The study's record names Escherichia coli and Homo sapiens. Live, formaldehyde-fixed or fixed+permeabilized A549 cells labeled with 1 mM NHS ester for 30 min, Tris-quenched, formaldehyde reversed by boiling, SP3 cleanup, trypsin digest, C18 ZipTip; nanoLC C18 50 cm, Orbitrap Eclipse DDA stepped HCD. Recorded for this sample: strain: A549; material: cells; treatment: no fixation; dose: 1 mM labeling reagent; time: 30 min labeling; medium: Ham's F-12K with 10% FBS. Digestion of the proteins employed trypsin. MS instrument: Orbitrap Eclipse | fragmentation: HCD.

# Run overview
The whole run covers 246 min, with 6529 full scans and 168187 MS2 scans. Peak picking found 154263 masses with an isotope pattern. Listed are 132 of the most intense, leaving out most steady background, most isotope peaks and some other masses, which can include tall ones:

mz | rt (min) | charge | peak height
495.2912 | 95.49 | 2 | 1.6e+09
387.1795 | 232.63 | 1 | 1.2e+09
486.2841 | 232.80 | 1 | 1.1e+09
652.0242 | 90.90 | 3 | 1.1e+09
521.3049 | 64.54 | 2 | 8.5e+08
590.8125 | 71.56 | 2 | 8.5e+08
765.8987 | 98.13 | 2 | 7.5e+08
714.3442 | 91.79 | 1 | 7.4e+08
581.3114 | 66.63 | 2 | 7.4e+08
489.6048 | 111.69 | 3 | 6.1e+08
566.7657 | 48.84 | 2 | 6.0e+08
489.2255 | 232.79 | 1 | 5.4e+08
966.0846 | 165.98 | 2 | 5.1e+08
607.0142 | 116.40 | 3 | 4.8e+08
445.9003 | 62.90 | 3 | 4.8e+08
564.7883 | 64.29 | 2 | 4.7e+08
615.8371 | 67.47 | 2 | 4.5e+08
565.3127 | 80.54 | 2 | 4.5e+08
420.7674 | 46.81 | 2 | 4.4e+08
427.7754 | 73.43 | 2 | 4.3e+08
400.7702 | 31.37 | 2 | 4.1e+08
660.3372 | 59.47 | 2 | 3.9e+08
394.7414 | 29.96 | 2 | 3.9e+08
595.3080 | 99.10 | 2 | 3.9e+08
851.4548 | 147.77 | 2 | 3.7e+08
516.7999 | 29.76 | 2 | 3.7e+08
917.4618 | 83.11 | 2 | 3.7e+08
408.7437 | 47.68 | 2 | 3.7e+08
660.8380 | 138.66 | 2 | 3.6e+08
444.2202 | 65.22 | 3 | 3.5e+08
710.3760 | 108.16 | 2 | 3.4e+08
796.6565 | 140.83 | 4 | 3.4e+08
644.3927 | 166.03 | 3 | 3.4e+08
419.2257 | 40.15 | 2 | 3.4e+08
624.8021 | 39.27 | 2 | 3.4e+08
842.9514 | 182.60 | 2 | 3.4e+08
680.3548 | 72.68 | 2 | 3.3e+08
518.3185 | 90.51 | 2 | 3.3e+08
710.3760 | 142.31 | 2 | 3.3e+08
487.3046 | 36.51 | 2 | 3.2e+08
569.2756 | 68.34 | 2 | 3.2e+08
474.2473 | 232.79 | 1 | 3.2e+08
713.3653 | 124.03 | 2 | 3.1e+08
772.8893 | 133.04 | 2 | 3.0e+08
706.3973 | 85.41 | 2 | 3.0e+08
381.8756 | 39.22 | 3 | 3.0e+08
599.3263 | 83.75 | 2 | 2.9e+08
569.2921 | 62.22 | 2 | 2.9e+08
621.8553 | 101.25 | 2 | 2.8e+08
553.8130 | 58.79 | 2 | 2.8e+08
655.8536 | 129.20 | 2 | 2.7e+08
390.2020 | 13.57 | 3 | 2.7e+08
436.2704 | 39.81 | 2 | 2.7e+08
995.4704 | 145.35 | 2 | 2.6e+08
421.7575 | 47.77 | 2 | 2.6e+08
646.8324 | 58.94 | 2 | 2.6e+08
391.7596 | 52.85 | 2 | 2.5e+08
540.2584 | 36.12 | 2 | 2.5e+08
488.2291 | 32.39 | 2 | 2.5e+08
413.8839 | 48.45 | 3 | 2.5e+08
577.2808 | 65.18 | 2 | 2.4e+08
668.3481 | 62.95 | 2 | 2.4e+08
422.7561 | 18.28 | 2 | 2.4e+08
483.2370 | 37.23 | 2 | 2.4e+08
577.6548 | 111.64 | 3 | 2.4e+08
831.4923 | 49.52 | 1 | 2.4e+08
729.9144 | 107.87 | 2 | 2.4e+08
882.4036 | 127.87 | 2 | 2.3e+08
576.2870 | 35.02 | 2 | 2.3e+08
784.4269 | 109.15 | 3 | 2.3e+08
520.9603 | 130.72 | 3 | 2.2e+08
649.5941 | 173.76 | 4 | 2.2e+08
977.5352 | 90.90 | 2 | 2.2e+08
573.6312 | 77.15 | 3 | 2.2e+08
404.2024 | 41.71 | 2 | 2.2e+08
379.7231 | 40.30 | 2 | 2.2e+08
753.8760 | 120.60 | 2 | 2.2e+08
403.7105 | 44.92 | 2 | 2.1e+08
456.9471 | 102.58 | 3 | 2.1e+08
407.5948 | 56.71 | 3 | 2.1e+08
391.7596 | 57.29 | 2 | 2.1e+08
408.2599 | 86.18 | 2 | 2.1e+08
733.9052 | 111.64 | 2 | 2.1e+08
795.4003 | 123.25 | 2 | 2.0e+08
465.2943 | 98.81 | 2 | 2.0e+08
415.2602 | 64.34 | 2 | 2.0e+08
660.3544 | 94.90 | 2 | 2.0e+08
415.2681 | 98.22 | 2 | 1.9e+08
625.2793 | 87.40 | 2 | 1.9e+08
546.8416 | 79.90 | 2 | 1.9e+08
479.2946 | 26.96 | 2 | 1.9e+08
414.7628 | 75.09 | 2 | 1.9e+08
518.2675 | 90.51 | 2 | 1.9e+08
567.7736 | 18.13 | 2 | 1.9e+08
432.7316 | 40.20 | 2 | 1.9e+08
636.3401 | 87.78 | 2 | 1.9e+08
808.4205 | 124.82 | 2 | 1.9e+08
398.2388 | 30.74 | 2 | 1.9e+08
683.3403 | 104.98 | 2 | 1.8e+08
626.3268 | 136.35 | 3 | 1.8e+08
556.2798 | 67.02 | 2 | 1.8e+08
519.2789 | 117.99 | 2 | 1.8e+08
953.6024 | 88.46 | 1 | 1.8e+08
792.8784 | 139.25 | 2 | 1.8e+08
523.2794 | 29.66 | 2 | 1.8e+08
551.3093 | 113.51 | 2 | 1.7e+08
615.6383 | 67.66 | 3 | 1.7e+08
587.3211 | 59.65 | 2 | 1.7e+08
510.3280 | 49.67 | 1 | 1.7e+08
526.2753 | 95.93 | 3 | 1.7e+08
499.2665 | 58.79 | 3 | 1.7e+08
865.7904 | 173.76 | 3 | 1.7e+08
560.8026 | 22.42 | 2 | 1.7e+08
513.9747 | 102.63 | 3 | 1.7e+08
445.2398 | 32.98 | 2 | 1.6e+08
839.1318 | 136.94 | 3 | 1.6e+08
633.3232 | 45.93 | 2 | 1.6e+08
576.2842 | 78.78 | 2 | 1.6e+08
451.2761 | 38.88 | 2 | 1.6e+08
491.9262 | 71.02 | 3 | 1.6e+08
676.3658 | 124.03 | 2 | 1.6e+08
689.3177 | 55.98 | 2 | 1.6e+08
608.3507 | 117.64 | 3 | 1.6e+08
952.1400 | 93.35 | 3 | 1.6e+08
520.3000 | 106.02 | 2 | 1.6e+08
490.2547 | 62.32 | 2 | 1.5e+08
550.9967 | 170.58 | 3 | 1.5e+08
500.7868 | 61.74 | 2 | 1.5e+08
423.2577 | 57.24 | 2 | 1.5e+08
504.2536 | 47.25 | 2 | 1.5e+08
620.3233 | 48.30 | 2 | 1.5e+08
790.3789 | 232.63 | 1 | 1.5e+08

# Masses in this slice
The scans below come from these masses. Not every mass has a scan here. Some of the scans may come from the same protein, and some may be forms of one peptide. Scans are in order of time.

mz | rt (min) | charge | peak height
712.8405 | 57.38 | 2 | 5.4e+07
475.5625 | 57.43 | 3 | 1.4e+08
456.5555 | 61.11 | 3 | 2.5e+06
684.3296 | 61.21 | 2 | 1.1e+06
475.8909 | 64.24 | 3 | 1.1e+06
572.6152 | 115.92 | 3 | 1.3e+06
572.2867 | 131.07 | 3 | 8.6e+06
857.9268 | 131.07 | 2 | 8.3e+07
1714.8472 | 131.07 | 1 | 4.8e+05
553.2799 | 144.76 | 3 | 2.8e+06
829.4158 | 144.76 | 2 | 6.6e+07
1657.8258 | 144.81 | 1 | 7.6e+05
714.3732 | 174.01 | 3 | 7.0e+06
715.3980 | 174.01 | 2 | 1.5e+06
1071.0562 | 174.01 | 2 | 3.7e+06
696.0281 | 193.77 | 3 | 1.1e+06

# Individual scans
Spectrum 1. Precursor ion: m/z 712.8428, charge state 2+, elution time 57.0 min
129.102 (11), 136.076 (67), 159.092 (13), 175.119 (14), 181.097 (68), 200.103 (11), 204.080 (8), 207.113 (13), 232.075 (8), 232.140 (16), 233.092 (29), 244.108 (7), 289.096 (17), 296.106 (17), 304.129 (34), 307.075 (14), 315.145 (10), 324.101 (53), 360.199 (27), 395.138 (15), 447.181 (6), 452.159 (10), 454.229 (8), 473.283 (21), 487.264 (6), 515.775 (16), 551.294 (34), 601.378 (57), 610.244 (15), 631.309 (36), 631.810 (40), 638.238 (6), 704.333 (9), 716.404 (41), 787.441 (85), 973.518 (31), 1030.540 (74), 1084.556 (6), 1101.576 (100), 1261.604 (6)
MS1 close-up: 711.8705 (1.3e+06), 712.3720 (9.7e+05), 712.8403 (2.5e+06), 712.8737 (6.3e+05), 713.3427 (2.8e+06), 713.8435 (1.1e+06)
Annotation:
175.119 → y1+ +R
232.140 → y2+ +G
360.199 → y3+ +Q
473.283 → y4+ +I
601.378 → y5+ +K
716.404 → y6+ +D
787.441 → y7+ +A
973.518 → y8+ +W
487.264 → y8++
1030.540 → y9+ +G
515.775 → y9++
1101.576 → y10+ +A
551.294 → y10++
1261.604 → y11+ +C[Carbamidomethyl]
631.309 → y11++
324.101 → b2+ +YC[Carbamidomethyl]
395.138 → b3+ +A
452.159 → b4+ +G
638.238 → b5+ +W
1084.556 → y10-NH3+
296.106 → a2+
610.244 → a5+
704.333 → prec-NH3++
204.080 → C[Carbamidomethyl]A-CO internal
232.075 → C[Carbamidomethyl]A internal
244.108 → GW internal
289.096 → C[Carbamidomethyl]AG internal
315.145 → AGW internal
136.076 → immonium Y
159.092 → immonium W
631.810 → y11++ M+1
Call: YC[Carbamidomethyl]AGWADKIQGR
Posterior probability: 99%
Protein: Aldehyde dehydrogenase 1A1 (ALDH1A1, P00352)

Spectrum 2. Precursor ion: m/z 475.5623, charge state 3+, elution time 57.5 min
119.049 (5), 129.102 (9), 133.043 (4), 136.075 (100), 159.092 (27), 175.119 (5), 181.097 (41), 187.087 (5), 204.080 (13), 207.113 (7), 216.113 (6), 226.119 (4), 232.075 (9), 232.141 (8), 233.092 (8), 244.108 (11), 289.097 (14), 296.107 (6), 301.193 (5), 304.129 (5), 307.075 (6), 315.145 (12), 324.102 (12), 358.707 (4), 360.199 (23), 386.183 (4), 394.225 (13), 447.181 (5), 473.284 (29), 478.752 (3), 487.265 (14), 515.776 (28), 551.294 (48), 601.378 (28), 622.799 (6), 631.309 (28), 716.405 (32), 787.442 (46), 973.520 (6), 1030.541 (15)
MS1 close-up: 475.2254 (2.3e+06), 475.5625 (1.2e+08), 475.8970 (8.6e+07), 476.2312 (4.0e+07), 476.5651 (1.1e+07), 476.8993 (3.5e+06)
The same neutral mass as scan 1, in a different charge state and at about the same time. Recurring here: scan 1's y6+, y7+, y8+, y8++, y9+, y9++, y10++ and y11++.
Annotation:
175.119 → y1+ +R
232.141 → y2+ +G
360.199 → y3+ +Q
473.284 → y4+ +I
601.378 → y5+ +K
301.193 → y5++
716.405 → y6+ +D
358.707 → y6++
787.442 → y7+ +A
394.225 → y7++
973.520 → y8+ +W
487.265 → y8++
1030.541 → y9+ +G
515.776 → y9++
551.294 → y10++ +A
631.309 → y11++ +C[Carbamidomethyl]
324.102 → b2+ +YC[Carbamidomethyl]
478.752 → y8-NH3++
622.799 → y11-NH3++
296.107 → a2+
204.080 → C[Carbamidomethyl]A-CO internal
216.113 → GW-CO internal
232.075 → C[Carbamidomethyl]A internal
244.108 → GW internal
289.097 → C[Carbamidomethyl]AG internal
315.145 → AGW internal
386.183 → AGWA internal
133.043 → immonium C(cam)
136.075 → immonium Y
159.092 → immonium W
Call: YC[Carbamidomethyl]AGWADKIQGR
Posterior probability: 99%
Protein: Aldehyde dehydrogenase 1A1 (ALDH1A1, P00352)

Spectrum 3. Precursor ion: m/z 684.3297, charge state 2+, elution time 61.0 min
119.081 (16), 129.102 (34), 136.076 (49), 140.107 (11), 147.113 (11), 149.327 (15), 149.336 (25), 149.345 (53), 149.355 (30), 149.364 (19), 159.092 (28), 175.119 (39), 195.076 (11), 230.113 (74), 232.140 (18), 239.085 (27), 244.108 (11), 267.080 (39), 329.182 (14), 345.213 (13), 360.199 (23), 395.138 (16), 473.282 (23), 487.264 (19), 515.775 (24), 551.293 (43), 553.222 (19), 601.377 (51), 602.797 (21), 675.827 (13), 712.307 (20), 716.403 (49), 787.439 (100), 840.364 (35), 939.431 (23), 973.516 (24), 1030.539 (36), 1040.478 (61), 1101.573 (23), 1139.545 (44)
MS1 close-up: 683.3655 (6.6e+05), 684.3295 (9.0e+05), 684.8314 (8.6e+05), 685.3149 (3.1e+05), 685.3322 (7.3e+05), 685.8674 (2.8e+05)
Relative to scan 2, this peptide measures about 57.02 Da lighter. Shared peaks include scan 2's y5+, y6+, y7+, y8+, y8++, y9+, y9++ and y10++. Shifted by that mass, divided by the ion's charge: scan 2's b2+ to 267.080, y11++ to 602.797.
Annotation:
175.119 → y1+ +R
232.140 → y2+ +G
360.199 → y3+ +Q
473.282 → y4+ +I
601.377 → y5+ +K
716.403 → y6+ +D
787.439 → y7+ +A
973.516 → y8+ +W
487.264 → y8++
1030.539 → y9+ +G
515.775 → y9++
1101.573 → y10+ +A
551.293 → y10++
602.797 → y11++ +C
267.080 → b2+ +YC
395.138 → b4+ +AG
239.085 → a2+
244.108 → GW internal
136.076 → immonium Y
159.092 → immonium W
Call: YCAGWADKIQGR
Posterior probability: 99%
Protein: Aldehyde dehydrogenase 1A1 (ALDH1A1, P00352)

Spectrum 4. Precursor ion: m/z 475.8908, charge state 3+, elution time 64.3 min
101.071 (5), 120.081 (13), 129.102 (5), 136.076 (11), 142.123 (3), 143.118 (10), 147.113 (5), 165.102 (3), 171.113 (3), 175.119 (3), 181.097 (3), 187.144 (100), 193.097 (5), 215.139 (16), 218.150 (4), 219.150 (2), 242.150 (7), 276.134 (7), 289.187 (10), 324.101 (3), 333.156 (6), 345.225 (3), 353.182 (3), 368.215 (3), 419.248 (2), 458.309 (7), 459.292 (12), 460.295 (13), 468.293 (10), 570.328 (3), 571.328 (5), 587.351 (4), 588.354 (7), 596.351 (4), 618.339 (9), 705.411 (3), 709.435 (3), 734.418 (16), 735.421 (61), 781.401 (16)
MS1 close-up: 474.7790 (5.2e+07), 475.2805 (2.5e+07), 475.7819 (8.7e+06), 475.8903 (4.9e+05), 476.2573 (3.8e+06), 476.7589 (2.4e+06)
Annotation:
147.113 → y1+ +K
353.182 → b7++
129.102 → y1-H2O+
Call: SRLSSSSSNDSGNK
Posterior probability: 35%

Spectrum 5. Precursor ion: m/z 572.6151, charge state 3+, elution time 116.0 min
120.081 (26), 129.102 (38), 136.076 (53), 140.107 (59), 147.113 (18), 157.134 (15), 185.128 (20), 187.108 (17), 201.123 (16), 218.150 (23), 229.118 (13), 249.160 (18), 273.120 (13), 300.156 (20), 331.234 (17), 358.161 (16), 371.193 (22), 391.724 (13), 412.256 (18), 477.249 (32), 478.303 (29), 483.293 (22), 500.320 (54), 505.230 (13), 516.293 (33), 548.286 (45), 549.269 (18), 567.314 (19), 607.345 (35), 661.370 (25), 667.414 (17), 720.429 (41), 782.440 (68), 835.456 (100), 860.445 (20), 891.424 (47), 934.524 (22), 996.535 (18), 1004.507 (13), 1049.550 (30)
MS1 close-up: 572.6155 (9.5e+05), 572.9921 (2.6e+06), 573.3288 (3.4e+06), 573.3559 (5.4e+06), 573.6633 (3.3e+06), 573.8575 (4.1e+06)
Annotation:
147.113 → y1+ +K
477.249 → y4+ +GC[Carbamidomethyl]I
548.286 → y5+ +A
661.370 → y6+ +L
891.424 → y8+ +N[Deamidated]D
1004.507 → y9+ +L
549.269 → b5+
129.102 → y1-H2O+
249.160 → a2+
273.120 → SNA internal
300.156 → DLA internal
136.076 → immonium Y
Call: LYSNAYLN[Deamidated]DLAGC[Carbamidomethyl]IK
Posterior probability: 98%
Protein: Aldehyde dehydrogenase 1A1 (ALDH1A1, P00352)

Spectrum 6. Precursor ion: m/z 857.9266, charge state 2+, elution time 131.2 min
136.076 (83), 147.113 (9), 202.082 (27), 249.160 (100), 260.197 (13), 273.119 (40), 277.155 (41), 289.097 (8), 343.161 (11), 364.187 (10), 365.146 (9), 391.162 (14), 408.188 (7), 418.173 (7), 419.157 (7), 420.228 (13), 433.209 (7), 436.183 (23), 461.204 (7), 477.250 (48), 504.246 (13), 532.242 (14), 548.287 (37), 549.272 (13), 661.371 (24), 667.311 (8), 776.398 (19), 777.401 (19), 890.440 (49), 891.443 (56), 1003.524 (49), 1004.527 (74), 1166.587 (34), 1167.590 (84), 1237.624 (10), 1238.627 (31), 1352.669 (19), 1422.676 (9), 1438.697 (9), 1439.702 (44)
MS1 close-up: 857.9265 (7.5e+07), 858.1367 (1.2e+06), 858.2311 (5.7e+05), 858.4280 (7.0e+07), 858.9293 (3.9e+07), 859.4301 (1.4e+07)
Compared with scan 5, the neutral mass is about 0.98 Da lighter. Shared peaks include scan 5's b5+, y1+, y4+, y5+ and y6+. Shifted by that mass: scan 5's y8+ to 890.440, y9+ to 1003.524.
Annotation:
147.113 → y1+ +K
260.197 → y2+ +I
420.228 → y3+ +C[Carbamidomethyl]
477.250 → y4+ +G
548.287 → y5+ +A
661.371 → y6+ +L
776.398 → y7+ +D
890.440 → y8+ +N
1003.524 → y9+ +L
1166.587 → y10+ +Y
1237.624 → y11+ +A
1438.697 → y13+ +SN
277.155 → b2+ +LY
364.187 → b3+ +S
549.272 → b5+ +NA
461.204 → b4-NH3+
532.242 → b5-NH3+
249.160 → a2+
202.082 → SN internal
273.119 → SNA internal
289.097 → AGC[Carbamidomethyl] internal
343.161 → LND internal
365.146 → YSN internal
436.183 → YSNA internal
136.076 → immonium Y
891.443 → y8+ M+1
Call: LYSNAYLNDLAGC[Carbamidomethyl]IK
Posterior probability: 99%
Protein: Aldehyde dehydrogenase 1A1 (ALDH1A1, P00352)

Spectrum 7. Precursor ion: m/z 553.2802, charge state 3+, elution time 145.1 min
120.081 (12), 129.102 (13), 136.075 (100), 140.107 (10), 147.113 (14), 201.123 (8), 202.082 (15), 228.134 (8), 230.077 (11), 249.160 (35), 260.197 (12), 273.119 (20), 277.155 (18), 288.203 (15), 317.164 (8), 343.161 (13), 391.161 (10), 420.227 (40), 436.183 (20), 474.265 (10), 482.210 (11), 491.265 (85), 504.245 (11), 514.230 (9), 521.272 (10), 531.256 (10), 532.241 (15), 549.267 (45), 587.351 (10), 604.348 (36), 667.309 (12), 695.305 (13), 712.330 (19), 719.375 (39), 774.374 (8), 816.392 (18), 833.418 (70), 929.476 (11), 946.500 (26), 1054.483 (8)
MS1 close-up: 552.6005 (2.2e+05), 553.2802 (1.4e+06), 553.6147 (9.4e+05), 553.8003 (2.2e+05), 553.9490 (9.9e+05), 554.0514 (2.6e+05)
Compared with scan 6, this peptide measures about 57.02 Da lighter. The peaks in common include scan 6's b2+, b5+, y1+ and y2+. Shifted by that mass: that scan's y4+ to 420.227, y5+ to 491.265, y6+ to 604.348, y7+ to 719.375, y8+ to 833.418.
Annotation:
147.113 → y1+ +K
260.197 → y2+ +I
420.227 → y4+ +GC
491.265 → y5+ +A
604.348 → y6+ +L
719.375 → y7+ +D
833.418 → y8+ +N
946.500 → y9+ +L
277.155 → b2+ +LY
549.267 → b5+ +SNA
712.330 → b6+ +Y
1054.483 → b9+ +LND
129.102 → y1-H2O+
816.392 → y8-NH3+
929.476 → y9-NH3+
531.256 → b5-H2O+
532.241 → b5-NH3+
695.305 → b6-NH3+
249.160 → a2+
521.272 → a5+
202.082 → SN internal
228.134 → LN internal
230.077 → ND internal
273.119 → SNA internal
343.161 → LND internal
436.183 → YSNA internal
136.075 → immonium Y
Call: LYSNAYLNDLAGCIK
Posterior probability: 99%
Protein: Aldehyde dehydrogenase 1A1 (ALDH1A1, P00352)

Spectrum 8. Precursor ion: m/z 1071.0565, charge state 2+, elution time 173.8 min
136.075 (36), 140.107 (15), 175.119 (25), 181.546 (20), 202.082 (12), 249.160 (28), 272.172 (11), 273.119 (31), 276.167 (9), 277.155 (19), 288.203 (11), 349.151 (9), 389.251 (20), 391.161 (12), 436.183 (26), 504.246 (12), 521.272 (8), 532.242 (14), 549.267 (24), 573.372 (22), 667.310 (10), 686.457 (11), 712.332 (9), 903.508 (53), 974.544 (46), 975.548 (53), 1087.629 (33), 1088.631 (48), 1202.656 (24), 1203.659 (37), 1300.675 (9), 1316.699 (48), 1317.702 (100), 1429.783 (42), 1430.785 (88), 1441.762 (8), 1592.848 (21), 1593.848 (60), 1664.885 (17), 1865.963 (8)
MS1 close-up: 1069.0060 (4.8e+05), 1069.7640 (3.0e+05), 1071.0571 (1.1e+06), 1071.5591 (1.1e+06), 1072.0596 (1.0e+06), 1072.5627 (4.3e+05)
Compared with scan 6, this peptide measures about 426.26 Da heavier. Recurring here: that scan's b2+ and b5+. Moved by the same mass: that scan's y1+ to 573.372 (y4+ here), y2+ to 686.457 (y5+ here), y4+ to 903.508 (y7+ here), y5+ to 974.544 (y8+ here), y6+ to 1087.629 (y9+ here).
Annotation:
175.119 → y1+ +R
288.203 → y2+ +L
389.251 → y3+ +T
573.372 → y4+ +K[Propionyl]
686.457 → y5+ +I
903.508 → y7+ +GC[Carbamidomethyl]
974.544 → y8+ +A
1087.629 → y9+ +L
1202.656 → y10+ +D
1316.699 → y11+ +N
1429.783 → y12+ +L
1592.848 → y13+ +Y
277.155 → b2+ +LY
549.267 → b5+ +SNA
712.332 → b6+ +Y
532.242 → b5-NH3+
249.160 → a2+
521.272 → a5+
202.082 → SN internal
273.119 → SNA internal
349.151 → NAY internal
436.183 → YSNA internal
136.075 → immonium Y
975.548 → y8+ M+1
Call: LYSNAYLNDLAGC[Carbamidomethyl]IK[Propionyl]TLR
Posterior probability: 90%
Protein: Aldehyde dehydrogenase 1A1 (ALDH1A1, P00352)

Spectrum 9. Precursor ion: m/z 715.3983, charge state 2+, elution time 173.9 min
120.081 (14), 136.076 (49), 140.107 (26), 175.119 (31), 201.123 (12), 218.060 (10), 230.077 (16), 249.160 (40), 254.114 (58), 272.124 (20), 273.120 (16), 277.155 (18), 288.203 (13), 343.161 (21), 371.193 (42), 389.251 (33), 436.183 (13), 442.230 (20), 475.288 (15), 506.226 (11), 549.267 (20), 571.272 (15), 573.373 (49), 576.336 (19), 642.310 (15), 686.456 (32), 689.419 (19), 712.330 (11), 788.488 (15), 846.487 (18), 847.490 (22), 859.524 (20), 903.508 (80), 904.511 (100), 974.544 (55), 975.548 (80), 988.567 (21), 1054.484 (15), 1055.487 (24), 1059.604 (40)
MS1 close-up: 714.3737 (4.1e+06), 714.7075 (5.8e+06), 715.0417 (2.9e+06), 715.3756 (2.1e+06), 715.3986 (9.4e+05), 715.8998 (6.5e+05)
Relative to scan 8, the neutral mass is about 711.32 Da lighter. The two peak together, so the shorter may have broken off the longer in the ion source. Recurring here: that scan's y1+, y2+, y3+, y4+, y5+, y7+ and y8+.
Annotation:
175.119 → y1+ +R
288.203 → y2+ +L
389.251 → y3+ +T
573.373 → y4+ +K[Propionyl]
686.456 → y5+ +I
846.487 → y6+ +C[Carbamidomethyl]
903.508 → y7+ +G
974.544 → y8+ +A
343.161 → b3+ +LND
Call: LNDLAGC[Carbamidomethyl]IK[Propionyl]TLR
Posterior probability: 90%
Protein: Aldehyde dehydrogenase 1A1 (ALDH1A1, P00352)

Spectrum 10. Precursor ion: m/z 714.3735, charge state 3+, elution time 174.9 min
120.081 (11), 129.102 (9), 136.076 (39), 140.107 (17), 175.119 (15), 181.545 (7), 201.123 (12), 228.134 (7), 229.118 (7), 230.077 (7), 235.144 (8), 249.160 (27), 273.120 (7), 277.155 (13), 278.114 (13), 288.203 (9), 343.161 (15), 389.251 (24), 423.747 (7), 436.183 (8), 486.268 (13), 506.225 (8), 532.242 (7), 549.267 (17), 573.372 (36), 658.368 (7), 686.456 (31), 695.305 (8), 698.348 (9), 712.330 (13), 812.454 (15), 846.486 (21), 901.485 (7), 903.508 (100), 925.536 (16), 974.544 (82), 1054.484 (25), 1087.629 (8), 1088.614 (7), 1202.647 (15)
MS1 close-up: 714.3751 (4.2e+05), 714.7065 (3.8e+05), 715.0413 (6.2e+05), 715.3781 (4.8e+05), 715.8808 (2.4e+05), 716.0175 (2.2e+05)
The same neutral mass as scan 8, in a different charge state. Shared peaks include that scan's y2+, y3+, y4+, y5+, y7+, y8+, y9+ and y10+.
Annotation:
175.119 → y1+ +R
288.203 → y2+ +L
389.251 → y3+ +T
573.372 → y4+ +K[Propionyl]
686.456 → y5+ +I
846.486 → y6+ +C[Carbamidomethyl]
423.747 → y6++
903.508 → y7+ +G
974.544 → y8+ +A
1087.629 → y9+ +L
1202.647 → y10+ +D
277.155 → b2+ +LY
549.267 → b5+ +SNA
712.330 → b6+ +Y
1054.484 → b9+ +LND
532.242 → b5-NH3+
695.305 → b6-NH3+
249.160 → a2+
201.123 → DL-CO internal
228.134 → LN internal
229.118 → DL internal
230.077 → ND internal
273.120 → SNA internal
343.161 → LND internal
436.183 → YSNA internal
506.225 → YLND internal
136.076 → immonium Y
Call: LYSNAYLNDLAGC[Carbamidomethyl]IK[Propionyl]TLR
Posterior probability: 90%
Protein: Aldehyde dehydrogenase 1A1 (ALDH1A1, P00352)

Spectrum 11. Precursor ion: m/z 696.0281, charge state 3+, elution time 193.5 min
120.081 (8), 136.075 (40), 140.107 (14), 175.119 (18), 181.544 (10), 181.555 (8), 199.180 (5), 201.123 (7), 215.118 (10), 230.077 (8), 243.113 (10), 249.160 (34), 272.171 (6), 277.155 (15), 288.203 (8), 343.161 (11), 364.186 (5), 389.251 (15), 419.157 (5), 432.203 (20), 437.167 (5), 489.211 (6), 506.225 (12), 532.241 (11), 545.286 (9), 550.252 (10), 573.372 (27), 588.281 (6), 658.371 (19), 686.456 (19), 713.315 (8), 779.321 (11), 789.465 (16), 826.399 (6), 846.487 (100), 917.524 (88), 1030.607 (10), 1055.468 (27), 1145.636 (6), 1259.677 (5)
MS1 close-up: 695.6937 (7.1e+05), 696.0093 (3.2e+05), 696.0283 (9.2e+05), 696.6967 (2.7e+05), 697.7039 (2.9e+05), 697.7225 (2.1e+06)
Relative to scan 8, the neutral mass is about 55.04 Da lighter. Shared peaks include that scan's b2+, y1+, y2+ and y3+.
Annotation:
175.119 → y1+ +R
288.203 → y2+ +L
389.251 → y3+ +T
277.155 → b2+ +LY
364.186 → b3+ +S
550.252 → b5+ +N[Deamidated]A
713.315 → b6+ +Y
826.399 → b7+ +L
1055.468 → b9+ +ND
532.241 → b5-H2O+
249.160 → a2+
343.161 → LND internal
437.167 → YSN[Deamidated]A internal
506.225 → YLND internal
136.075 → immonium Y
Call: LYSN[Deamidated]AYLNDLAGC[Carbamidomethyl]IKTLR
Posterior probability: 95%
Protein: Aldehyde dehydrogenase 1A1 (ALDH1A1, P00352)

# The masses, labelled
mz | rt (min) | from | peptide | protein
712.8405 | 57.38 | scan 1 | YC[Carbamidomethyl]AGWADKIQGR | ALDH1A1
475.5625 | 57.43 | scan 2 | YC[Carbamidomethyl]AGWADKIQGR | ALDH1A1
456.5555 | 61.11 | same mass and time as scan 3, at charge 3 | YCAGWADKIQGR | ALDH1A1
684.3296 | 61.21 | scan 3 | YCAGWADKIQGR | ALDH1A1
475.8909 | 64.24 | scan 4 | SRLSSSSSNDSGNK (only a guess) | -
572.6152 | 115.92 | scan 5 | LYSNAYLN[Deamidated]DLAGC[Carbamidomethyl]IK | ALDH1A1
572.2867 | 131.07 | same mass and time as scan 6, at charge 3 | LYSNAYLNDLAGC[Carbamidomethyl]IK | ALDH1A1
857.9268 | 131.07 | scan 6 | LYSNAYLNDLAGC[Carbamidomethyl]IK | ALDH1A1
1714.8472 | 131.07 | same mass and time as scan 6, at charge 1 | LYSNAYLNDLAGC[Carbamidomethyl]IK | ALDH1A1
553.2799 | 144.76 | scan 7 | LYSNAYLNDLAGCIK | ALDH1A1
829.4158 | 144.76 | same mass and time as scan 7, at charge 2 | LYSNAYLNDLAGCIK | ALDH1A1
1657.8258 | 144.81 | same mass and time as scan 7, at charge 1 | LYSNAYLNDLAGCIK | ALDH1A1
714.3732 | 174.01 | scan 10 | LYSNAYLNDLAGC[Carbamidomethyl]IK[Propionyl]TLR | ALDH1A1
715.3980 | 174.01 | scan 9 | LNDLAGC[Carbamidomethyl]IK[Propionyl]TLR | ALDH1A1
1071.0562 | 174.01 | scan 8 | LYSNAYLNDLAGC[Carbamidomethyl]IK[Propionyl]TLR | ALDH1A1
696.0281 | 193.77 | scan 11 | LYSN[Deamidated]AYLNDLAGC[Carbamidomethyl]IKTLR | ALDH1A1

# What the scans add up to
- Scans 1, 2, 3, 5, 6, 7, 8, 9, 10 and 11: 4 peptides of Aldehyde dehydrogenase 1A1 (ALDH1A1, P00352). These scans cover residues 114-143 of its 501 residues.